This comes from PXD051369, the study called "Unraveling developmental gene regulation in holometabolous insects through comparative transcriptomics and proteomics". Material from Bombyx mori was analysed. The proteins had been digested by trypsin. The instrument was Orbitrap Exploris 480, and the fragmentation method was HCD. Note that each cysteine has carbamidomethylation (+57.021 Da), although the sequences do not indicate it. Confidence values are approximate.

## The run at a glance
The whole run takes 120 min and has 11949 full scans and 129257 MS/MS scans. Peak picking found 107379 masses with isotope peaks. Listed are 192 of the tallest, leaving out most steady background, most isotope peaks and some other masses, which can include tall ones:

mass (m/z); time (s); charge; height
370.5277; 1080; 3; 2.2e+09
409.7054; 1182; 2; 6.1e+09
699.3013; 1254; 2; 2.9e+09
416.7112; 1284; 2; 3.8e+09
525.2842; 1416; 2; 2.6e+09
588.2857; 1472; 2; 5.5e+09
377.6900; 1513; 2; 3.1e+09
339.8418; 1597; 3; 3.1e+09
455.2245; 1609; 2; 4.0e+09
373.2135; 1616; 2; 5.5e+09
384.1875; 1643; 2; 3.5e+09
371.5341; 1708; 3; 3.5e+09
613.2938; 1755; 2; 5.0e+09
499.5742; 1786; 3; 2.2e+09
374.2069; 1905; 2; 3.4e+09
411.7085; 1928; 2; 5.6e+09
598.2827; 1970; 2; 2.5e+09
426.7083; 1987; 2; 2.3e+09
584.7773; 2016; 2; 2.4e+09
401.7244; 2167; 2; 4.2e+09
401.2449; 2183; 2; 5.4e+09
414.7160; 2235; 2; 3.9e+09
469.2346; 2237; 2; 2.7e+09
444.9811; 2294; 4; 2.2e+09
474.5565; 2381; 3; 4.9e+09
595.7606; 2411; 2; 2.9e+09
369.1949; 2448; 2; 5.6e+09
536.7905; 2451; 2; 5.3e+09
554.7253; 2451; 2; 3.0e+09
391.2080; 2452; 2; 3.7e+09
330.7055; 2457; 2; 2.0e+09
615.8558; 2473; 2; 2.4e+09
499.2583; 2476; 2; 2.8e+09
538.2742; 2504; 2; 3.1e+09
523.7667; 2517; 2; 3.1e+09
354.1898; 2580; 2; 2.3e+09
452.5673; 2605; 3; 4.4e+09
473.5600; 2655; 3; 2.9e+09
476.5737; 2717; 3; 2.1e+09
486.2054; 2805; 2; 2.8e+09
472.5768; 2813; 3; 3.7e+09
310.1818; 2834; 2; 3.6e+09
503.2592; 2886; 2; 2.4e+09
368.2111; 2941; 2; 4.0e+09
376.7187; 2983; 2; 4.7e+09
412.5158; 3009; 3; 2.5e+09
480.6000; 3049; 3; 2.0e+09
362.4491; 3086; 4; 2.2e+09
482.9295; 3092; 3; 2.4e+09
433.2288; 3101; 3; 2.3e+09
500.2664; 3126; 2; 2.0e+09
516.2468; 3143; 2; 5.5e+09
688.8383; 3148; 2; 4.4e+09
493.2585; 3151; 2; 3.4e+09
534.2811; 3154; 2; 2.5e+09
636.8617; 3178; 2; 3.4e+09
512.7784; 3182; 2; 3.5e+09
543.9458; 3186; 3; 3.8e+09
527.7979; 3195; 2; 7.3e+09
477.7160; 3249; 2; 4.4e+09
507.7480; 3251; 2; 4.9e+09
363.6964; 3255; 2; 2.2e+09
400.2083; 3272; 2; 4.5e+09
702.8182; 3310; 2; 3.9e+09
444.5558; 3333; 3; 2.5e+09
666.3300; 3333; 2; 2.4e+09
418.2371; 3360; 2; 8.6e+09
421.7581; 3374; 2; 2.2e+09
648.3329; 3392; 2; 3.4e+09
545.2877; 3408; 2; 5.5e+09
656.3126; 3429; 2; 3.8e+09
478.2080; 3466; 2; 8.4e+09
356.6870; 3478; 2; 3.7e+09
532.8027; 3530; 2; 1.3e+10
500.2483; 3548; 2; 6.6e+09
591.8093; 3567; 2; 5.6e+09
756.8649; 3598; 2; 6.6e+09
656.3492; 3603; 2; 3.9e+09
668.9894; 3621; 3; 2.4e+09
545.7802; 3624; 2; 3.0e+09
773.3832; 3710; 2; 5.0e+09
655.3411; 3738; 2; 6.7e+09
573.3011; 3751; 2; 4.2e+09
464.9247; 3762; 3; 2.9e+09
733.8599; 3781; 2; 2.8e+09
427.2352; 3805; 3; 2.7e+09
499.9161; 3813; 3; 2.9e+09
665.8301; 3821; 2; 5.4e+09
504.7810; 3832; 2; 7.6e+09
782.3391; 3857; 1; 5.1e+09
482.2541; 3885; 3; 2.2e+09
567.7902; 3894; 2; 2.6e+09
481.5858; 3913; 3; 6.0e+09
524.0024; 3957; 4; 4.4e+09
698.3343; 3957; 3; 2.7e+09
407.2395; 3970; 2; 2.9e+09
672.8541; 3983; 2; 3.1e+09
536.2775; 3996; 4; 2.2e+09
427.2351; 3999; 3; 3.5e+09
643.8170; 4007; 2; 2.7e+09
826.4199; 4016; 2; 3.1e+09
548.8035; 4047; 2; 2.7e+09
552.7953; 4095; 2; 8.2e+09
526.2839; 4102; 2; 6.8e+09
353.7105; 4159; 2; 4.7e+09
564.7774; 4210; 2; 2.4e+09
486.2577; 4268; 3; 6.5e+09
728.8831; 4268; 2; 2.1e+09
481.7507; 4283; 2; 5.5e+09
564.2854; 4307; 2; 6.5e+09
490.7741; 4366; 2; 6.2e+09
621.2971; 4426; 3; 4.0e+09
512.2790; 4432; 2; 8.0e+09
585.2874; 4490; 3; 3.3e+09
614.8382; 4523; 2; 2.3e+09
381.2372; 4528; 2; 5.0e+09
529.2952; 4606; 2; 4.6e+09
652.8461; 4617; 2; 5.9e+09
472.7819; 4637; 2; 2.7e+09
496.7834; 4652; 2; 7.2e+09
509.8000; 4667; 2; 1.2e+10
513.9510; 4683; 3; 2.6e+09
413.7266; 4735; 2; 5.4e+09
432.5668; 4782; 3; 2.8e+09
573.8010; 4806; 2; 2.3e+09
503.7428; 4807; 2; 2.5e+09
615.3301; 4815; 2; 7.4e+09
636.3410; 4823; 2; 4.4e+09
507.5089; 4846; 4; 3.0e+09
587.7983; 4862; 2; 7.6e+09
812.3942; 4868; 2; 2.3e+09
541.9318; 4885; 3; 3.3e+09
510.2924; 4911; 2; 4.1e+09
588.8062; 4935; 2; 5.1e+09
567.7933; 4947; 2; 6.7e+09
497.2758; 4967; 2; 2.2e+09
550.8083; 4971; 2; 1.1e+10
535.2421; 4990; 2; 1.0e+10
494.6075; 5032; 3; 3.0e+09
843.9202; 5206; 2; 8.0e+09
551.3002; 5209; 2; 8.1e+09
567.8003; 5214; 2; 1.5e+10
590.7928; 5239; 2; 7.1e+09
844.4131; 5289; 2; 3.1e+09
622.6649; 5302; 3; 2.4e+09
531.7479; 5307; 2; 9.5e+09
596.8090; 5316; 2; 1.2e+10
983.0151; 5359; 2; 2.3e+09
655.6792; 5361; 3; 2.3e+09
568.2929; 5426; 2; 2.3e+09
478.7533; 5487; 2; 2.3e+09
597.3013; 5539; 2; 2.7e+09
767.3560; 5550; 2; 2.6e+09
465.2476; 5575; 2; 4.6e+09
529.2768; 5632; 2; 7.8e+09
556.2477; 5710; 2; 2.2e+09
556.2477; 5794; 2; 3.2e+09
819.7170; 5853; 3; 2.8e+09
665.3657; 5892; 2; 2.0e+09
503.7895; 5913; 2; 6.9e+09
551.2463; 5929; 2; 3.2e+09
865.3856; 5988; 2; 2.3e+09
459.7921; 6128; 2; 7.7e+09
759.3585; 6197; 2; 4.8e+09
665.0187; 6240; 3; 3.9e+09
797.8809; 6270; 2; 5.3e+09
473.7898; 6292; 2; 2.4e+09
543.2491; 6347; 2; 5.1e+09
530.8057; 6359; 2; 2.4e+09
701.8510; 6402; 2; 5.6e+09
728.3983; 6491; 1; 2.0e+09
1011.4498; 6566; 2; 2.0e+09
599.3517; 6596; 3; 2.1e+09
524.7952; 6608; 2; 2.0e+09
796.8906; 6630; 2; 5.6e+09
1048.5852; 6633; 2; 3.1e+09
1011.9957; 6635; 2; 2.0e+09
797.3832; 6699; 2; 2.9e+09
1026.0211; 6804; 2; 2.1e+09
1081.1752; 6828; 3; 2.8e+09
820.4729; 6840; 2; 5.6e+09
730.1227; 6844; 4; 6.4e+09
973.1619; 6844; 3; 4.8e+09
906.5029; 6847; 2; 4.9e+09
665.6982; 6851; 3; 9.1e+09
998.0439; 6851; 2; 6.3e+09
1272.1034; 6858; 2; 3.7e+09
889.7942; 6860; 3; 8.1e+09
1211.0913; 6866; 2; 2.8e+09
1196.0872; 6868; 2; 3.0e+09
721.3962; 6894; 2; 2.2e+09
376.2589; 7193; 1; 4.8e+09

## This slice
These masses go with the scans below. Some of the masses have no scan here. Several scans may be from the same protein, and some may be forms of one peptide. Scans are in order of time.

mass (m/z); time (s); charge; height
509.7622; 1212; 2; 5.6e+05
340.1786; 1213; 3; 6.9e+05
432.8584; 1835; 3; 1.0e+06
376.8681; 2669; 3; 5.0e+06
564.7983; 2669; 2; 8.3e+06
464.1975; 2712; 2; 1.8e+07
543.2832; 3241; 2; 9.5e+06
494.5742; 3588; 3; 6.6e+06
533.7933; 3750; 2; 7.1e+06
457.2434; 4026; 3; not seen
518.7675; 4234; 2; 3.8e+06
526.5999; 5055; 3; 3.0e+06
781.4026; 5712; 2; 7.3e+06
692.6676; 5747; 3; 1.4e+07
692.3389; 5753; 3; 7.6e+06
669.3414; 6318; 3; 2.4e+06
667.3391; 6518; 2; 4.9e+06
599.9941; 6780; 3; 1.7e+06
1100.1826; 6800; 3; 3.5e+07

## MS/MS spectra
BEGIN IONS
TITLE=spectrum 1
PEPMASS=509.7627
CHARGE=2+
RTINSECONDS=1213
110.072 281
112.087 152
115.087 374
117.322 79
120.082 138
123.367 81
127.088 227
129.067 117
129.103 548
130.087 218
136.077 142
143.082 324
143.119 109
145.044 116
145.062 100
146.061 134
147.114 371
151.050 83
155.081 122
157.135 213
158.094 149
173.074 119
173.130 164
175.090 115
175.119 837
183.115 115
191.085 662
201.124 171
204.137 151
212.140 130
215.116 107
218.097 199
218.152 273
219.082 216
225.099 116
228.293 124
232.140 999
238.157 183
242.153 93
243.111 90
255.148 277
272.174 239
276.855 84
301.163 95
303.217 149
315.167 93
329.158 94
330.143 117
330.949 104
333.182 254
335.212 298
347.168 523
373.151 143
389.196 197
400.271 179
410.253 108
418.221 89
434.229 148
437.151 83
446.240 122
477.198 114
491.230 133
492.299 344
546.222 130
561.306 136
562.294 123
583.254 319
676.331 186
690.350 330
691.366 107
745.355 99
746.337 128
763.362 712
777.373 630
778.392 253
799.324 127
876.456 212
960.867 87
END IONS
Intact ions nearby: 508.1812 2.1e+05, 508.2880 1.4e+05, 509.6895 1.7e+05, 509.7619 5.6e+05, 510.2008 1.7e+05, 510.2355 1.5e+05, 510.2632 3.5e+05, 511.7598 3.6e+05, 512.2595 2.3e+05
Leading candidate: AAISNQTN(+0.98)AK 0.98
Fragment assignments:
mz,ion
763.362,y7
129.103,y1-H2O
115.087,a2
147.114,y1
143.082,b2
218.152,y2
333.182,y3
130.087,y1-NH3
876.456,y8
676.331,y6
238.157,b3-H2O
201.124,y2-NH3
434.229,y4
746.337,y7-NH3
562.294,y5
330.143,int SNQ
745.355,y7-H2O
315.167,y3-H2O

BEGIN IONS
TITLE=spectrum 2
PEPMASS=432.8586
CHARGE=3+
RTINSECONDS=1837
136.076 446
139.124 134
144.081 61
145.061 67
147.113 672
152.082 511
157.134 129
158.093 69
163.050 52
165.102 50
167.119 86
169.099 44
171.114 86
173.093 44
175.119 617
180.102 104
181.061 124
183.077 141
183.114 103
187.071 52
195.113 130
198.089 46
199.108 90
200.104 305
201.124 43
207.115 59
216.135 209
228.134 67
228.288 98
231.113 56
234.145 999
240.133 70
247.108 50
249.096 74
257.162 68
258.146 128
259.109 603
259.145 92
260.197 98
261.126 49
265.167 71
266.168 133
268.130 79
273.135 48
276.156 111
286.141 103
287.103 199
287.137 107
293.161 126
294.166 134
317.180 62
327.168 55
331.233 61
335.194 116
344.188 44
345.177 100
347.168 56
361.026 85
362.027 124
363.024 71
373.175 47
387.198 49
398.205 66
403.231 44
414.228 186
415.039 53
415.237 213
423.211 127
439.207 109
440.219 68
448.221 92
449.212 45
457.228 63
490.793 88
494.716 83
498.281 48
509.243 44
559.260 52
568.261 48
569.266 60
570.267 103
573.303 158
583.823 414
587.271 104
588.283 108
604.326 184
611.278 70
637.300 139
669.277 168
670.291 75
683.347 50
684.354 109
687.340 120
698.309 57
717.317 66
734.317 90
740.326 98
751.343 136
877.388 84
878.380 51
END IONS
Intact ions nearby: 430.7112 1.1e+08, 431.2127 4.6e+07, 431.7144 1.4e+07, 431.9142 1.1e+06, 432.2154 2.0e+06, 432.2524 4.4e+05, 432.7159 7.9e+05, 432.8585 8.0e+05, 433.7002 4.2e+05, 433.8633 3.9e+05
Leading candidate: GSFQHEYTGDR 0.85
Fragment assignments:
mz,ion
175.119,y1
136.076,immonium Y
740.326,y6
448.221,y4
877.388,y7
494.716,y8-NH3++
611.278,y5
158.093,y1-NH3
145.061,b2
347.168,y3

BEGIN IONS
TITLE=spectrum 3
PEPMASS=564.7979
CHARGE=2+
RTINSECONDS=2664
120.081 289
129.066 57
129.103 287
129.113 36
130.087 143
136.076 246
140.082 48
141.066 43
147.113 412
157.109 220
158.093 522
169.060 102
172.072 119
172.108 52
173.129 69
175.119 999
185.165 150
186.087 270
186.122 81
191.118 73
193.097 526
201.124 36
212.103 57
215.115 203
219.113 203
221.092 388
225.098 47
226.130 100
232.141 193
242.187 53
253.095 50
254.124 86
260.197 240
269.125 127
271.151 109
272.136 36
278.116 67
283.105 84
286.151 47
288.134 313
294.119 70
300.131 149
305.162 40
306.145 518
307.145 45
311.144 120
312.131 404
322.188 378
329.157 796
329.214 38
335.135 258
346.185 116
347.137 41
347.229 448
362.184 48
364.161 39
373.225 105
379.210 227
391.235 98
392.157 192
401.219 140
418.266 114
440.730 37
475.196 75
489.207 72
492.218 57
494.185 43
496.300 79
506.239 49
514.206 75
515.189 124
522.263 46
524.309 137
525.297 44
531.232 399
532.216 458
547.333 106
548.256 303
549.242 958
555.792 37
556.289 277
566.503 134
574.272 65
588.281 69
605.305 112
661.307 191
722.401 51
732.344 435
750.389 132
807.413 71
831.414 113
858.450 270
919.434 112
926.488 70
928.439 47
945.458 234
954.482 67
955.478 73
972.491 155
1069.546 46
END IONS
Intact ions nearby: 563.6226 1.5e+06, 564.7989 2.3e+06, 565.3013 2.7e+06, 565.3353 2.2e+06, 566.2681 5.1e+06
Leading candidate: RNPGVPEGFR 0.99
Fragment assignments:
mz,ion
175.119,y1
158.093,y1-NH3
322.188,y2
120.081,immonium F
556.289,precursor-NH3++
858.450,y8
379.210,y3
157.109,y1-H2O
972.491,y9
750.389,b7
269.125,int NPG
605.305,y5
271.151,b2
254.124,b2-NH3
955.478,b9 iso1
807.413,b8
926.488,a9
588.281,y5-NH3
954.482,b9
722.401,a7
362.184,y3-NH3
305.162,y2-NH3
555.792,precursor-H2O++
129.113,a1

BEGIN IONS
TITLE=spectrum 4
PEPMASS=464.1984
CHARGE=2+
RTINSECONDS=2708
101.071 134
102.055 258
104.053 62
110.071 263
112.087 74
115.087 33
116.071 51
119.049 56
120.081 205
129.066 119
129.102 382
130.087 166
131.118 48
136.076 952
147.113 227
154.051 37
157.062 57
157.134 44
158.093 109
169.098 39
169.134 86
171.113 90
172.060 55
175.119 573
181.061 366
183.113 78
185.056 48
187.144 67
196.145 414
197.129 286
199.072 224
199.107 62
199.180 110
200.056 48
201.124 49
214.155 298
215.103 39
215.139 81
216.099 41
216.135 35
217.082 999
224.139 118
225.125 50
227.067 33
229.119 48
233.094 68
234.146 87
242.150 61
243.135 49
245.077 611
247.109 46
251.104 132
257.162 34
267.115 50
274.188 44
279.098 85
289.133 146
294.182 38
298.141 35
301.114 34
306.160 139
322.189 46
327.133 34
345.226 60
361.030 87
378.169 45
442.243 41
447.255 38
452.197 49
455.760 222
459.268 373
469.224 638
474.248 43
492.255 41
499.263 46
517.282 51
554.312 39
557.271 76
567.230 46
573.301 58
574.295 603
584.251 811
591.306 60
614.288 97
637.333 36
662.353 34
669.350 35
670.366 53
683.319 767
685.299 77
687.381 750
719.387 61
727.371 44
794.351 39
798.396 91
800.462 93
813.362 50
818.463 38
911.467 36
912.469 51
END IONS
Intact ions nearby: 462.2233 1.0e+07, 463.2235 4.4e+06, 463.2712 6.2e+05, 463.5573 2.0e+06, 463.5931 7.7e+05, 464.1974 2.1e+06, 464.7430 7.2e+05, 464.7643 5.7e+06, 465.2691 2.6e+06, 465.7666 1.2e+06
Leading candidate: DEVDYMR 0.99
Fragment assignments:
mz,ion
217.082,a2
136.076,immonium Y
584.251,y4
683.319,y5
469.224,y3
245.077,b2
175.119,y1
102.055,immonium E
289.133,y2-NH3
306.160,y2
158.093,y1-NH3
112.087,immonium R-NH3
104.053,immonium M
452.197,y3-NH3
378.169,int VDY
794.351,y6-H2O
227.067,b2-H2O
Looks chimeric with: QIIDNAVR (2+, m/z 464.76): b2 242.150, y2 274.188, y3 345.226, y4 459.268, y5 574.295, y6 687.381, y7 800.462

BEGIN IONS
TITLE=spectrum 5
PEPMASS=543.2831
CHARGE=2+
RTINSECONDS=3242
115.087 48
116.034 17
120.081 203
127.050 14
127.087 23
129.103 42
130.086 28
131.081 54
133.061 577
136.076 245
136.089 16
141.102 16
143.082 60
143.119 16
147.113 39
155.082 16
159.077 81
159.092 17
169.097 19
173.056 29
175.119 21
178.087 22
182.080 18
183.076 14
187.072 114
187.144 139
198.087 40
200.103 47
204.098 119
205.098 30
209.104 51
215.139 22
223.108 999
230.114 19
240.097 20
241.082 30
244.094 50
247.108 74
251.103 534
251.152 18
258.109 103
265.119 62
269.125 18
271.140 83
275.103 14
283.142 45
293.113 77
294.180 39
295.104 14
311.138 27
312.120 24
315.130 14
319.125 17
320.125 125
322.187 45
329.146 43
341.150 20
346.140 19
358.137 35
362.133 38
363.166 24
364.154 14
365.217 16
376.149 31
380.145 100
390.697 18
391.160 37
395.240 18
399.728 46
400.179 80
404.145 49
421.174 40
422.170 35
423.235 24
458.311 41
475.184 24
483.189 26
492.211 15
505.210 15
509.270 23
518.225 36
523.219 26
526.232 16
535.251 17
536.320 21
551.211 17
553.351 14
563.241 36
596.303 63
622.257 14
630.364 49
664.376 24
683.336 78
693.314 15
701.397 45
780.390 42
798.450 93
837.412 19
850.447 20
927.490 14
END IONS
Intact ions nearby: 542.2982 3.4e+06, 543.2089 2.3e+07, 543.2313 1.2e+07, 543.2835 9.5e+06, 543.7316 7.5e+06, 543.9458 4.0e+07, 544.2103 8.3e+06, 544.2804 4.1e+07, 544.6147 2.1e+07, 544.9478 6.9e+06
Leading candidate: SAEPAGDGLLR 0.90
Fragment assignments:
mz,ion
798.450,y8
159.077,b2
131.081,a2
630.364,y6
399.728,y8++
701.397,y7
458.311,y4
175.119,y1
927.490,y9
Looks chimeric with: TLAHLQEGPSSGSAFK (3+, m/z 543.95): y1 147.113, b2 215.139, y2 294.180, y3 365.217, b4 423.235, y5 509.270, b5 536.320, y6 596.303, b6 664.376, y7 683.336, y8 780.390, y9 837.412, b8 850.447

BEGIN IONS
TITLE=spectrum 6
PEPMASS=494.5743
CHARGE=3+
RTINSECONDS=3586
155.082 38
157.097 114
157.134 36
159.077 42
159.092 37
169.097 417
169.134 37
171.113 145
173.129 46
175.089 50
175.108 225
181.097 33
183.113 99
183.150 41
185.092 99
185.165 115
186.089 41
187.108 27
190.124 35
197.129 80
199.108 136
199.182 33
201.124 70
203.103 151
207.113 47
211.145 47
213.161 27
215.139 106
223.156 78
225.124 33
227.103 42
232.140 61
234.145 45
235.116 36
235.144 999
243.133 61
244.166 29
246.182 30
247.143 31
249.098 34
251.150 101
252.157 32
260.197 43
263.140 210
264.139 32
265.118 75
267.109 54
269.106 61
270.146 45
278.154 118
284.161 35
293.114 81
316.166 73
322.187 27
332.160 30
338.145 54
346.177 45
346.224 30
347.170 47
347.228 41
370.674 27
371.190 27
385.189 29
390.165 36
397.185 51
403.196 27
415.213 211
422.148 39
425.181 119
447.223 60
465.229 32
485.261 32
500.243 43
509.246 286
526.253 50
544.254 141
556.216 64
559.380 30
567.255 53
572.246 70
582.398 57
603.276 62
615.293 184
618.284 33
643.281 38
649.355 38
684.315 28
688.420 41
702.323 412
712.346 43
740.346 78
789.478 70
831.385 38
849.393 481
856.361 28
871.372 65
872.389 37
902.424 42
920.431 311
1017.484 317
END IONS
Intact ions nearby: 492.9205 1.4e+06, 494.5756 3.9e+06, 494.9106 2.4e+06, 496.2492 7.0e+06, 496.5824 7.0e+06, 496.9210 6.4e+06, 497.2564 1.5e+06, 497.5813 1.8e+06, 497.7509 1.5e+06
Leading candidate: YVTTPAFSAEHMK 0.99
Fragment assignments:
mz,ion
235.144,a2
849.393,y7
169.097,int PA
702.323,y6
1017.484,y9
920.431,y8
509.246,y9++
175.108,int TT-CO
415.213,y3
263.140,b2
615.293,y5
203.103,int TT
171.113,int TP-CO
544.254,y4
199.108,int TP
425.181,int SAEH
278.154,y2
185.092,int TT-H2O
183.113,int VT-H2O
316.166,int PAF
201.124,int VT
603.276,int PAFSAE
269.106,int HM
447.223,b4-H2O
338.145,int AEH
267.109,int EH
173.129,int VT-CO
270.146,int TPA
346.177,b3-H2O
500.243,y9-H2O++
902.424,y8-H2O
159.077,int SA
831.385,y7-H2O
249.098,int EH-H2O
181.097,int TP-H2O
684.315,y6-H2O
371.190,int TTPA
403.196,int PAFS

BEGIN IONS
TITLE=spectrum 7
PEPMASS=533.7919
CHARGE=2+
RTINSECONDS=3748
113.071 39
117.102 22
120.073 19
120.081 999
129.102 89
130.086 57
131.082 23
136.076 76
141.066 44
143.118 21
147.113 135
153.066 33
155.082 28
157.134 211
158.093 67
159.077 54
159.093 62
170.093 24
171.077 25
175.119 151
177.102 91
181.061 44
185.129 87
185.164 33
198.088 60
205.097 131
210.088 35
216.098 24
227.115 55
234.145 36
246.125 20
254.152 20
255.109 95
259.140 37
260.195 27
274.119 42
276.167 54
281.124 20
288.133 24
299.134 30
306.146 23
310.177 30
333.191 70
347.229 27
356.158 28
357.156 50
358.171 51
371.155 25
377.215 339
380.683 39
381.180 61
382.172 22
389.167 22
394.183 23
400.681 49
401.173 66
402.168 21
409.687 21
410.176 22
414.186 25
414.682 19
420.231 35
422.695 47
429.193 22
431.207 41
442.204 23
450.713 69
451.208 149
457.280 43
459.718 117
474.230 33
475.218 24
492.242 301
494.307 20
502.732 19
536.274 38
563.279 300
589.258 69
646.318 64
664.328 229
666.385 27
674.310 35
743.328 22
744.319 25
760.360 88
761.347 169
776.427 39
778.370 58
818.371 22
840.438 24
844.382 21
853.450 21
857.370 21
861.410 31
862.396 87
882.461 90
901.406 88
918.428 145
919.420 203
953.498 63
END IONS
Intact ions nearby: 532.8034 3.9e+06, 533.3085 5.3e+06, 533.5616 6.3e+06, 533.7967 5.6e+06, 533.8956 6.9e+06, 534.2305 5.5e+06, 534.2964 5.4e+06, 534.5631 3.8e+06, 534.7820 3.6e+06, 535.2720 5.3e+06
Leading candidate: IASETAFLSK 0.99
Fragment assignments:
mz,ion
120.081,immonium F
157.134,a2
147.113,y1
882.461,y8
129.102,y1-H2O
185.129,b2
953.498,y9
130.086,y1-NH3
234.145,y2
666.385,y6
347.229,y3
389.167,int ASET
254.152,b3-H2O

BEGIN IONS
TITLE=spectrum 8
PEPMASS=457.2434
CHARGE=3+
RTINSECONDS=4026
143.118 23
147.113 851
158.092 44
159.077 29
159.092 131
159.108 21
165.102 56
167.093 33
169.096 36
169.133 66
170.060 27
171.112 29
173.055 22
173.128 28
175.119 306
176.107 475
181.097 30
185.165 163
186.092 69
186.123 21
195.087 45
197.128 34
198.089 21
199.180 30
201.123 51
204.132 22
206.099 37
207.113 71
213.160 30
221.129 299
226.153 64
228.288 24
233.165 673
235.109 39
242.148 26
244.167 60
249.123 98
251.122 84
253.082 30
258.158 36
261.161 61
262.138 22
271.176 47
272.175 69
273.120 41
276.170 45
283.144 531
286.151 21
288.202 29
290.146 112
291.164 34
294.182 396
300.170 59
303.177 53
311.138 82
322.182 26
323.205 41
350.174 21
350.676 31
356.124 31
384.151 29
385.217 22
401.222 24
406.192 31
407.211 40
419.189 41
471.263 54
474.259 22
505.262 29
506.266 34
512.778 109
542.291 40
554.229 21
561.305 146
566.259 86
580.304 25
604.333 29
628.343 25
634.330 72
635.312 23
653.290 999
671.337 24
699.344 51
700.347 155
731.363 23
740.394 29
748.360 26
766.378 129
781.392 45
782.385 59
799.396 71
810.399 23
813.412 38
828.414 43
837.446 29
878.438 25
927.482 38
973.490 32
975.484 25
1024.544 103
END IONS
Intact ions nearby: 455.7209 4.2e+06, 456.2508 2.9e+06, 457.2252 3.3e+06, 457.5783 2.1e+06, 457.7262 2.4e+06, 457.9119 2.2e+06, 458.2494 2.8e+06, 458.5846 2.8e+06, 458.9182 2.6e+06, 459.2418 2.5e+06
Leading candidate: FTPPKQETFFK 0.99
Fragment assignments:
mz,ion
147.113,y1
294.182,y2
221.129,y3++
561.305,y9++
512.778,y8++
1024.544,y8
249.123,b2
799.396,y6
782.385,y6-NH3
276.170,y2-H2O
781.392,y6-H2O
828.414,b7
323.205,int PPK
542.291,y4
927.482,y7
580.304,int PPKQE
671.337,y5
810.399,b7-H2O

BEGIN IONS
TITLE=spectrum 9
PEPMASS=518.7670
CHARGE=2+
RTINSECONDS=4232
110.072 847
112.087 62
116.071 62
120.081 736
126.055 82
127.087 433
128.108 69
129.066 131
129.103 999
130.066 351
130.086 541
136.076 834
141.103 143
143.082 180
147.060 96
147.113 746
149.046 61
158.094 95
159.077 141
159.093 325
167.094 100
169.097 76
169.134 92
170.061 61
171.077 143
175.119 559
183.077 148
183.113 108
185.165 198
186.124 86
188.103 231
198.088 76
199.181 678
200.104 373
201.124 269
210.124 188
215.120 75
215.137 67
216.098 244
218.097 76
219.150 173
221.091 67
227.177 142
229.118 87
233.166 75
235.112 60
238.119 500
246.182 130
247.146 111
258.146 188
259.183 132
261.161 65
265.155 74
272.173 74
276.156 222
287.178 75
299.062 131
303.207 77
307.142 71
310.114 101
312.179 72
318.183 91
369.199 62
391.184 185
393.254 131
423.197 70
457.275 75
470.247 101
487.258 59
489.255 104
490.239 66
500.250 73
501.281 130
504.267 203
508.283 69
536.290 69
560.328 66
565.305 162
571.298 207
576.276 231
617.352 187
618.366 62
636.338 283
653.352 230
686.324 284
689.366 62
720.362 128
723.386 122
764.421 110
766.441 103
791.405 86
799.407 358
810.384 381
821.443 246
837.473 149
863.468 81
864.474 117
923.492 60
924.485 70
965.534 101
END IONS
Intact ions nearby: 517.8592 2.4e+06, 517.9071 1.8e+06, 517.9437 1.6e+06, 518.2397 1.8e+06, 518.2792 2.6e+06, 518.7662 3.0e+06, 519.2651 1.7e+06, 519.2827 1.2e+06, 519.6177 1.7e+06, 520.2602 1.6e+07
Leading candidate: NTGFLLDEK 0.99
Fragment assignments:
mz,ion
129.103,y1-H2O
147.113,y1
120.081,immonium F
130.086,y1-NH3
821.443,y7
216.098,b2
188.103,a2
276.156,y2
504.267,y4
258.146,y2-H2O
617.352,y5
391.184,y3
764.421,y6
318.183,int GFL
198.088,b2-H2O

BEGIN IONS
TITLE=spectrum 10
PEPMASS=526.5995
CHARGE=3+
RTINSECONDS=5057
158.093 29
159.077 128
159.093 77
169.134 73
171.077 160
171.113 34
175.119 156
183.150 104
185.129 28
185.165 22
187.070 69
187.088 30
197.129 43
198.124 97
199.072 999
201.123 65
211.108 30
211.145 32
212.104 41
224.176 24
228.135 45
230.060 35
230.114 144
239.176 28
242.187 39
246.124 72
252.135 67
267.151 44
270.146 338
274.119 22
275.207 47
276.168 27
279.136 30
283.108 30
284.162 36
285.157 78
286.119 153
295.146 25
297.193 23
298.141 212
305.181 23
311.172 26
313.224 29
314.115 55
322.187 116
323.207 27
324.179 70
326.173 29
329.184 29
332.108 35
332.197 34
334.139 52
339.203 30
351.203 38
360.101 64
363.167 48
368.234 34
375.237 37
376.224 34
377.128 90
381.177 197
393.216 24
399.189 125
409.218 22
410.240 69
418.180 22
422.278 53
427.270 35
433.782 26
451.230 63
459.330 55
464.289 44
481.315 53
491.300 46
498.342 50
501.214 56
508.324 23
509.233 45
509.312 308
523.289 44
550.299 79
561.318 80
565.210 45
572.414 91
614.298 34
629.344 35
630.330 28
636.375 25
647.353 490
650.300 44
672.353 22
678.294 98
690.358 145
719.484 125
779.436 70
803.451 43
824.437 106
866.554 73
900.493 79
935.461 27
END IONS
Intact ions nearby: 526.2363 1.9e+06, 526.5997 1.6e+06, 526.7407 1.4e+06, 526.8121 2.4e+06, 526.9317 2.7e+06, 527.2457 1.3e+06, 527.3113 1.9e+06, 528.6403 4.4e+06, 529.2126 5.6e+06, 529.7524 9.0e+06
Leading candidate: KCEM(+15.99)IPIEWVTR 0.90
Fragment assignments:
mz,ion
175.119,y1
690.358,y5
824.437,b7-CH4SO
678.294,b5
561.318,y4
900.493,y7
159.093,immonium W
501.214,b4-CH4SO
565.210,b4
509.233,b8++
650.300,a5
803.451,y6
375.237,y3
614.298,b5-CH4SO
283.108,b4++
158.093,y1-NH3
276.168,y2
393.216,y6-H2O++
418.180,b3
672.353,y5-H2O
Looks chimeric with: DAFFIALKK (2+, m/z 526.81): b2 187.070, y2 275.207, b3 334.139, y4 459.330, y5 572.414, y6 719.484, y7 866.554

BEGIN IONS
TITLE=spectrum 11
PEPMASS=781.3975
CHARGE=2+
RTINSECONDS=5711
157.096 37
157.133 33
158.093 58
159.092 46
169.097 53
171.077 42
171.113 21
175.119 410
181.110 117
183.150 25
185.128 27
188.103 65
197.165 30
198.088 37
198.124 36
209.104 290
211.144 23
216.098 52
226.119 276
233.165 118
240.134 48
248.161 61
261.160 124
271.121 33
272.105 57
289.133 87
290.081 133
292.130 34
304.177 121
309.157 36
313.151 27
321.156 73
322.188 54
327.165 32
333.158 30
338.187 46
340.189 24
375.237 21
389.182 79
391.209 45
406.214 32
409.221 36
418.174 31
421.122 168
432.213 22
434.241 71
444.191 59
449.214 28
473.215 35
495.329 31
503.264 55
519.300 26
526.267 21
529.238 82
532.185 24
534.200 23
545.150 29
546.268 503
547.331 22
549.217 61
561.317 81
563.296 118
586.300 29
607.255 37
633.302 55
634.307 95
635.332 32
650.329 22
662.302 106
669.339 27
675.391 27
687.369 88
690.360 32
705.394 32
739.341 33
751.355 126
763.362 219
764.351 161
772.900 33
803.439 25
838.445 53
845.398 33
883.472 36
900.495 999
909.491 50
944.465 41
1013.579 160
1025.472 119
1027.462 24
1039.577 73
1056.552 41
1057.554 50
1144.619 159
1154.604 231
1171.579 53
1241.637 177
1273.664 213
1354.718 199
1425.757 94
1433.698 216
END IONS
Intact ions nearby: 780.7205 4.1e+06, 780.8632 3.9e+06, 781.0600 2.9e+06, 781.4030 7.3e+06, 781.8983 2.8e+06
Relative to scan 10, the neutral mass is about 16.00 Da lighter. Shared peaks include that scan's b3, y1, y3, y4, y5, y6 and y7. Moved by the same mass: that scan's b4 to 549.217, b5 to 662.302.
Leading candidate: KCEMIPIEWVTR 0.99
Fragment assignments:
mz,ion
900.495,y7
175.119,y1
1433.698,y11
1273.664,y10
421.122,int CEM
1013.579,y8
1144.619,y9
662.302,b5
634.307,a5
289.133,b2
561.317,y4
549.217,b4
158.093,y1-NH3
272.105,b2-NH3
159.092,immonium W
883.472,y7-NH3
271.121,b2-H2O
690.360,y5
418.174,b3
803.439,y6
532.185,b4-NH3
340.189,int PIE
375.237,y3
526.267,int PIEW

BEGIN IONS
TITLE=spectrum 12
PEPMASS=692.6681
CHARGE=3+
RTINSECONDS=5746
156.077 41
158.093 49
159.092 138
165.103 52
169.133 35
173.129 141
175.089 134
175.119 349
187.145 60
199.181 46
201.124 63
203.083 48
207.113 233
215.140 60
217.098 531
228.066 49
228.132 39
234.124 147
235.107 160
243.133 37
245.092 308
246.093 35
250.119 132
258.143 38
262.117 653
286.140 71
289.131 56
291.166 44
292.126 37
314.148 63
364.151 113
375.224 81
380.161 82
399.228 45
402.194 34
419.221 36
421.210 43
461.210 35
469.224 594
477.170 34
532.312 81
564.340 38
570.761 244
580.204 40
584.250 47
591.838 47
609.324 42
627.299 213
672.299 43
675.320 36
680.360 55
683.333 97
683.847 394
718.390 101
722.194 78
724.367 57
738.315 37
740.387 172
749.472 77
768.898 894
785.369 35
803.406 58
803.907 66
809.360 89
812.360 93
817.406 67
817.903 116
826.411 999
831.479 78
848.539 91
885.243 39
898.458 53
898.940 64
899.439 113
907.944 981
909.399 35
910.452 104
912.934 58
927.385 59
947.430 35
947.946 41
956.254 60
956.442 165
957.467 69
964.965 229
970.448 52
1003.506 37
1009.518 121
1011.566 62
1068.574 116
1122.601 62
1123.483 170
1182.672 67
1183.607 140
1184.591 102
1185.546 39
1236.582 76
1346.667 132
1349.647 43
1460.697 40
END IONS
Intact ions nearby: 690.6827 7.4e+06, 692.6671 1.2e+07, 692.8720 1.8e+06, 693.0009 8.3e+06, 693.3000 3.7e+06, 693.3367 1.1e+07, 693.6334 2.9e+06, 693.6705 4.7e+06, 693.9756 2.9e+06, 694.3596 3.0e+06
Relative to scan 4, this peptide measures about 1148.60 Da heavier. Shared peaks include scan 4's y1, y3 and y4.
Leading candidate: FNYN(+0.98)GLLIGRDEVDYMR 0.99
Fragment assignments:
mz,ion
826.411,y14++
907.944,y15++
768.898,y13++
262.117,b2
469.224,y3
683.847,y11++
175.119,y1
245.092,b2-NH3
570.761,y9++
964.965,y16++
627.299,y10++
740.387,y12++
1123.483,y9-NH3
956.442,y16-NH3++
234.124,a2
817.903,y14-NH3++
899.439,y15-H2O++ iso1
812.360,y6
1236.582,y10-NH3
286.140,int N(+0.98)GL
817.406,y14-H2O++
898.940,y15-H2O++
927.385,y7
289.131,y2-NH3
158.093,y1-NH3
584.250,y4
399.228,int N(+0.98)GLL
1349.647,y11-NH3
580.204,b5-NH3

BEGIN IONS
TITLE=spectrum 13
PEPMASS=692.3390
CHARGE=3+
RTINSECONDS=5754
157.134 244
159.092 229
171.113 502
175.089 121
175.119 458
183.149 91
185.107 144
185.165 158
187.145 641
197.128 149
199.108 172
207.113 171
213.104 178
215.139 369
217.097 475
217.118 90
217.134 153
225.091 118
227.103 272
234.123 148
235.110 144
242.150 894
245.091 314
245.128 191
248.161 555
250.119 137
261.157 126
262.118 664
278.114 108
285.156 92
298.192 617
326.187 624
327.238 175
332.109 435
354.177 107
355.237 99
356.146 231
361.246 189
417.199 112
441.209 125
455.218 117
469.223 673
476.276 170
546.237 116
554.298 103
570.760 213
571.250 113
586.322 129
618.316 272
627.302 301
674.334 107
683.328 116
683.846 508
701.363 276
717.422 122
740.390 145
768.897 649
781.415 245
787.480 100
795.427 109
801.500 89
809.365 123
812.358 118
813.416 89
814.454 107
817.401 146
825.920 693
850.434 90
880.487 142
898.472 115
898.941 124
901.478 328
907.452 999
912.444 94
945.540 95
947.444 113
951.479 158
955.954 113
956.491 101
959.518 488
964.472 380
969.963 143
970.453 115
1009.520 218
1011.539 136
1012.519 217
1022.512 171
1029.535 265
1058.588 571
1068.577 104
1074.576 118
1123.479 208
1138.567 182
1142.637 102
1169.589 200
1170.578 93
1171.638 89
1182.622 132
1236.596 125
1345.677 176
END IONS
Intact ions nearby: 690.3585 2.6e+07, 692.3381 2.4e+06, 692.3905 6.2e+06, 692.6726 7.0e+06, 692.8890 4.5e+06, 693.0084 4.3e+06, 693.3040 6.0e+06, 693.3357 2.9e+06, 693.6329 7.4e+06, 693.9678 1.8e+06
Compared with scan 12, the neutral mass is about 0.99 Da lighter. Recurring here: that scan's y1, y3, y6, y9++, y10++, y11++, y12++ and y13++. Moved by the same mass, divided by the ion's charge: scan 12's y14++ to 825.920, y15++ to 907.452, y16++ to 964.472.
Leading candidate: FNYNGLLIGRDEVDYMR 0.99
Fragment assignments:
mz,ion
907.452,y15++
825.920,y14++
469.223,y3
262.118,b2
768.897,y13++
683.846,y11++
175.119,y1
964.472,y16++
245.091,b2-NH3
627.302,y10++
570.760,y9++
1123.479,y9-NH3
234.123,a2
817.401,y14-NH3++
740.390,y12++
898.941,y15-NH3++
812.358,y6
955.954,y16-NH3++
285.156,int NGL

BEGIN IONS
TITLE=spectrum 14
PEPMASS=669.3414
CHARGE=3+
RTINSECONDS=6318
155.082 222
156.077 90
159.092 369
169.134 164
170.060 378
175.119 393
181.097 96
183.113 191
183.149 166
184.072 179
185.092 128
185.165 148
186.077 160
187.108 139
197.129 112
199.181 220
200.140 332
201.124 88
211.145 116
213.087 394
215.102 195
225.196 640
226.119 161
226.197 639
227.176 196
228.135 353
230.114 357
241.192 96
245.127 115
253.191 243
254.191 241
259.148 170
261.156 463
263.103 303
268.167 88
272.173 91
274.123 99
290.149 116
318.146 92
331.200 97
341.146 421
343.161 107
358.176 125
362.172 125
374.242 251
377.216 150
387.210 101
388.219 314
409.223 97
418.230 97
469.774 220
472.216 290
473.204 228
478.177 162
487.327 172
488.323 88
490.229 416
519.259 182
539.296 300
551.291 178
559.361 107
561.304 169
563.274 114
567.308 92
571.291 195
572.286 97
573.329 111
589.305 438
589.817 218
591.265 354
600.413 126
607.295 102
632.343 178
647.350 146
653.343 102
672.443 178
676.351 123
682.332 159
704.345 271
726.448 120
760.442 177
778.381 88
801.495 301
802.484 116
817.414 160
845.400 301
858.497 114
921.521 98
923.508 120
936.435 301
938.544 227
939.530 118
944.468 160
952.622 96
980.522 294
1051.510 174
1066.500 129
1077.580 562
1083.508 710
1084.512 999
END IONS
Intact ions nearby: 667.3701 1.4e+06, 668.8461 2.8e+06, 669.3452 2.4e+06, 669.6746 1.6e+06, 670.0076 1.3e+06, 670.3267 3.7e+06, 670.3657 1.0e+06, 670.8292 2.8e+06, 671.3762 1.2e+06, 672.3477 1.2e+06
Leading candidate: QVFDVPDQPGYCLLLNK 0.99
Fragment assignments:
mz,ion
1083.508,b10
1077.580,y9
261.156,y2
589.305,b5
341.146,int PDQ
490.229,b4
591.265,int PGYCL
228.135,b2
200.140,a2
539.296,y9++
980.522,y8
472.216,b4-H2O
704.345,int PGYCLL
374.242,y3
473.204,b4-NH3
571.291,b5-H2O
760.442,y6
487.327,y4
561.304,a5
478.177,int PGYC
1066.500,b10-NH3
600.413,y5
362.172,int VFD
358.176,b3-NH3
923.508,y7
387.210,int CLL
318.146,int PGY

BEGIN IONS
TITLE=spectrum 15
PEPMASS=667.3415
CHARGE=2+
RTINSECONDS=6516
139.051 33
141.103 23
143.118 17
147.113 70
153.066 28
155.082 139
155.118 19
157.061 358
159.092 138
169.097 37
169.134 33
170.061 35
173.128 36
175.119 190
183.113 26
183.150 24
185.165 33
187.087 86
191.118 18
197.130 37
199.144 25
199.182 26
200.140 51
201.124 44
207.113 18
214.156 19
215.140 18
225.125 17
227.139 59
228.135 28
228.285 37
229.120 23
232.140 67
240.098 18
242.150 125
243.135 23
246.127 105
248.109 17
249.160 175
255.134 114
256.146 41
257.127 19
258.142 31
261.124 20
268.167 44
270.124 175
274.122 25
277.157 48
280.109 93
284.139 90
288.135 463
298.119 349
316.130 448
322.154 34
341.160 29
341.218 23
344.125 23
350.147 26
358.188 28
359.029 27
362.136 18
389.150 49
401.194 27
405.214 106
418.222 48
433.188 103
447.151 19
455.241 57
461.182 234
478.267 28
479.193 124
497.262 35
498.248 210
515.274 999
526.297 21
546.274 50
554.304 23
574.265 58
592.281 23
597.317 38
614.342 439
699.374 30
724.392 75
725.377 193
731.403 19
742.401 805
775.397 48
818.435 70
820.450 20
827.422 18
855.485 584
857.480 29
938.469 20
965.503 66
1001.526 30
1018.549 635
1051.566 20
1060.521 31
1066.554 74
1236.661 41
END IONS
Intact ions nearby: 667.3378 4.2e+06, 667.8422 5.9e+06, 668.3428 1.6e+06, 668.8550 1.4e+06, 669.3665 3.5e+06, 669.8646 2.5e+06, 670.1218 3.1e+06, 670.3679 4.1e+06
Leading candidate: EWYIQVPWGR 0.99
Fragment assignments:
mz,ion
515.274,y4
742.401,y6
1018.549,y8
855.485,y7
288.135,a2
316.130,b2
614.342,y5
298.119,b2-H2O
461.182,b3-H2O
498.248,y4-NH3
725.377,y6-NH3
175.119,y1
249.160,int YI-CO
159.092,immonium W
242.150,int IQ
479.193,b3
405.214,int YIQ
284.139,int PW
232.140,y2
574.265,b4-H2O
200.140,int QV-CO
277.157,int YI
418.222,y3
256.146,int PW-CO
597.317,y5-NH3
197.130,int VP
497.262,y4-H2O
169.134,int VP-CO
1001.526,y8-NH3
341.160,int PWG
228.135,int QV
401.194,y3-NH3
592.281,b4
341.218,int IQV
214.156,int IQ-CO

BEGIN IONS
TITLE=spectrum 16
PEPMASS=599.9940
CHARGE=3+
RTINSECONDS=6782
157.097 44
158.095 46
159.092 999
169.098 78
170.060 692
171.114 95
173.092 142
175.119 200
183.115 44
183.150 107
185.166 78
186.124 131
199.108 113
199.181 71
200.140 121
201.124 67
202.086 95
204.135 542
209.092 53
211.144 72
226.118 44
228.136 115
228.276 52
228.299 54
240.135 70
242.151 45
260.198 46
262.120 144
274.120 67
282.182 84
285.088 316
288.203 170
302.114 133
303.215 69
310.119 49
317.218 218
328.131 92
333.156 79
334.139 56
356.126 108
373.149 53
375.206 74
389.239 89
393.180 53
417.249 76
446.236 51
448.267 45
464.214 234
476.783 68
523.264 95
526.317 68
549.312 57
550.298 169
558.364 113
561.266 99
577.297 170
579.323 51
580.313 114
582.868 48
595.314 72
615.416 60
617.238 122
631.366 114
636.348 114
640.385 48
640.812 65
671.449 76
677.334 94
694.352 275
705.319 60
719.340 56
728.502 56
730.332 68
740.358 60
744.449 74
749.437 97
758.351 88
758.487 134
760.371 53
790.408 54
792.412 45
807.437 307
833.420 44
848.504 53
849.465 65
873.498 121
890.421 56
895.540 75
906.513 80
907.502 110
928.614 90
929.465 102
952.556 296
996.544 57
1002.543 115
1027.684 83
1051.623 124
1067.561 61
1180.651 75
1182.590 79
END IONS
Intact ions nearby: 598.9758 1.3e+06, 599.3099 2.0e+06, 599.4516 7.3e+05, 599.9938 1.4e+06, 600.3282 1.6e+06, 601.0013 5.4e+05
Leading candidate: WDAFNLVGHSLGAIIGK 0.99
Fragment assignments:
mz,ion
159.092,immonium W
204.135,y2
952.556,y10
317.218,y3
758.487,y8
302.114,b2
186.124,y2-H2O
1051.623,y11
617.238,b5-NH3
631.366,y13-NH3++
558.364,y6
333.156,int AFN
671.449,y7
895.540,y9
375.206,int FNL
730.332,b6-NH3
526.317,y11++
476.783,y10++
274.120,a2
640.812,b12-NH3++
334.139,int DAF
373.149,b3
582.868,y12++
448.267,y9++
242.151,int LGA

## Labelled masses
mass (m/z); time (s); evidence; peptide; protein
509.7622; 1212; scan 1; AAISNQTN(+0.98)AK; Phosphoribosylaminoimidazole carboxylase (Q1HQ66)
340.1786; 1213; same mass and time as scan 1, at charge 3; AAISNQTN(+0.98)AK; Phosphoribosylaminoimidazole carboxylase (Q1HQ66)
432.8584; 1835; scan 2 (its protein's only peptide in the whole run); GSFQHEYTGDR; Thioredoxin domain-containing protein (A0A8R1WKG5) (rests on one peptide)
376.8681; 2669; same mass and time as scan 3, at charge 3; RNPGVPEGFR; Phosphoribosylaminoimidazole carboxylase (Q1HQ66)
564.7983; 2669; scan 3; RNPGVPEGFR; Phosphoribosylaminoimidazole carboxylase (Q1HQ66)
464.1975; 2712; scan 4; DEVDYMR; Phosphoribosylaminoimidazole carboxylase (Q1HQ66)
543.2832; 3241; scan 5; SAEPAGDGLLR; AB hydrolase-1 domain-containing protein (A0A8R2AHQ1)
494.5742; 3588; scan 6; YVTTPAFSAEHMK; AB hydrolase-1 domain-containing protein (A0A8R2AHQ1)
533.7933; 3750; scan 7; IASETAFLSK; Phosphoribosylaminoimidazole carboxylase (Q1HQ66)
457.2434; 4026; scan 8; FTPPKQETFFK; Phosphoribosylaminoimidazole carboxylase (Q1HQ66)
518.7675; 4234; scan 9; NTGFLLDEK; AB hydrolase-1 domain-containing protein (A0A8R2AHQ1)
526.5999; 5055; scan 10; KCEM(+15.99)IPIEWVTR; Phosphoribosylaminoimidazole carboxylase (Q1HQ66)
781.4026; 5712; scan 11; KCEMIPIEWVTR; Phosphoribosylaminoimidazole carboxylase (Q1HQ66)
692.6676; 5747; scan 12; FNYN(+0.98)GLLIGRDEVDYMR; Phosphoribosylaminoimidazole carboxylase (Q1HQ66)
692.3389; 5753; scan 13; FNYNGLLIGRDEVDYMR; Phosphoribosylaminoimidazole carboxylase (Q1HQ66)
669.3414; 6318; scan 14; QVFDVPDQPGYCLLLNK; Phosphoribosylaminoimidazole carboxylase (Q1HQ66)
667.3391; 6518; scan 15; EWYIQVPWGR; AB hydrolase-1 domain-containing protein (A0A8R2AHQ1)
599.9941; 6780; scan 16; WDAFNLVGHSLGAIIGK; AB hydrolase-1 domain-containing protein (A0A8R2AHQ1)
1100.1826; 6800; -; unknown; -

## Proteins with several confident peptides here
- Scans 1, 3, 4, 7, 8, 10, 11, 12, 13 and 14: 8 peptides of Phosphoribosylaminoimidazole carboxylase (732910, Q1HQ66). These scans cover residues 23-39, 57-66, 83-104, 114-134 and 153-169 of its 425 residues.
- Scans 5, 6, 9, 15 and 16: 5 peptides of AB hydrolase-1 domain-containing protein (101746049, A0A8R2AHQ1). These scans cover residues 7-16, 94-110, 194-204, 213-225 and 251-259 of its 306 residues.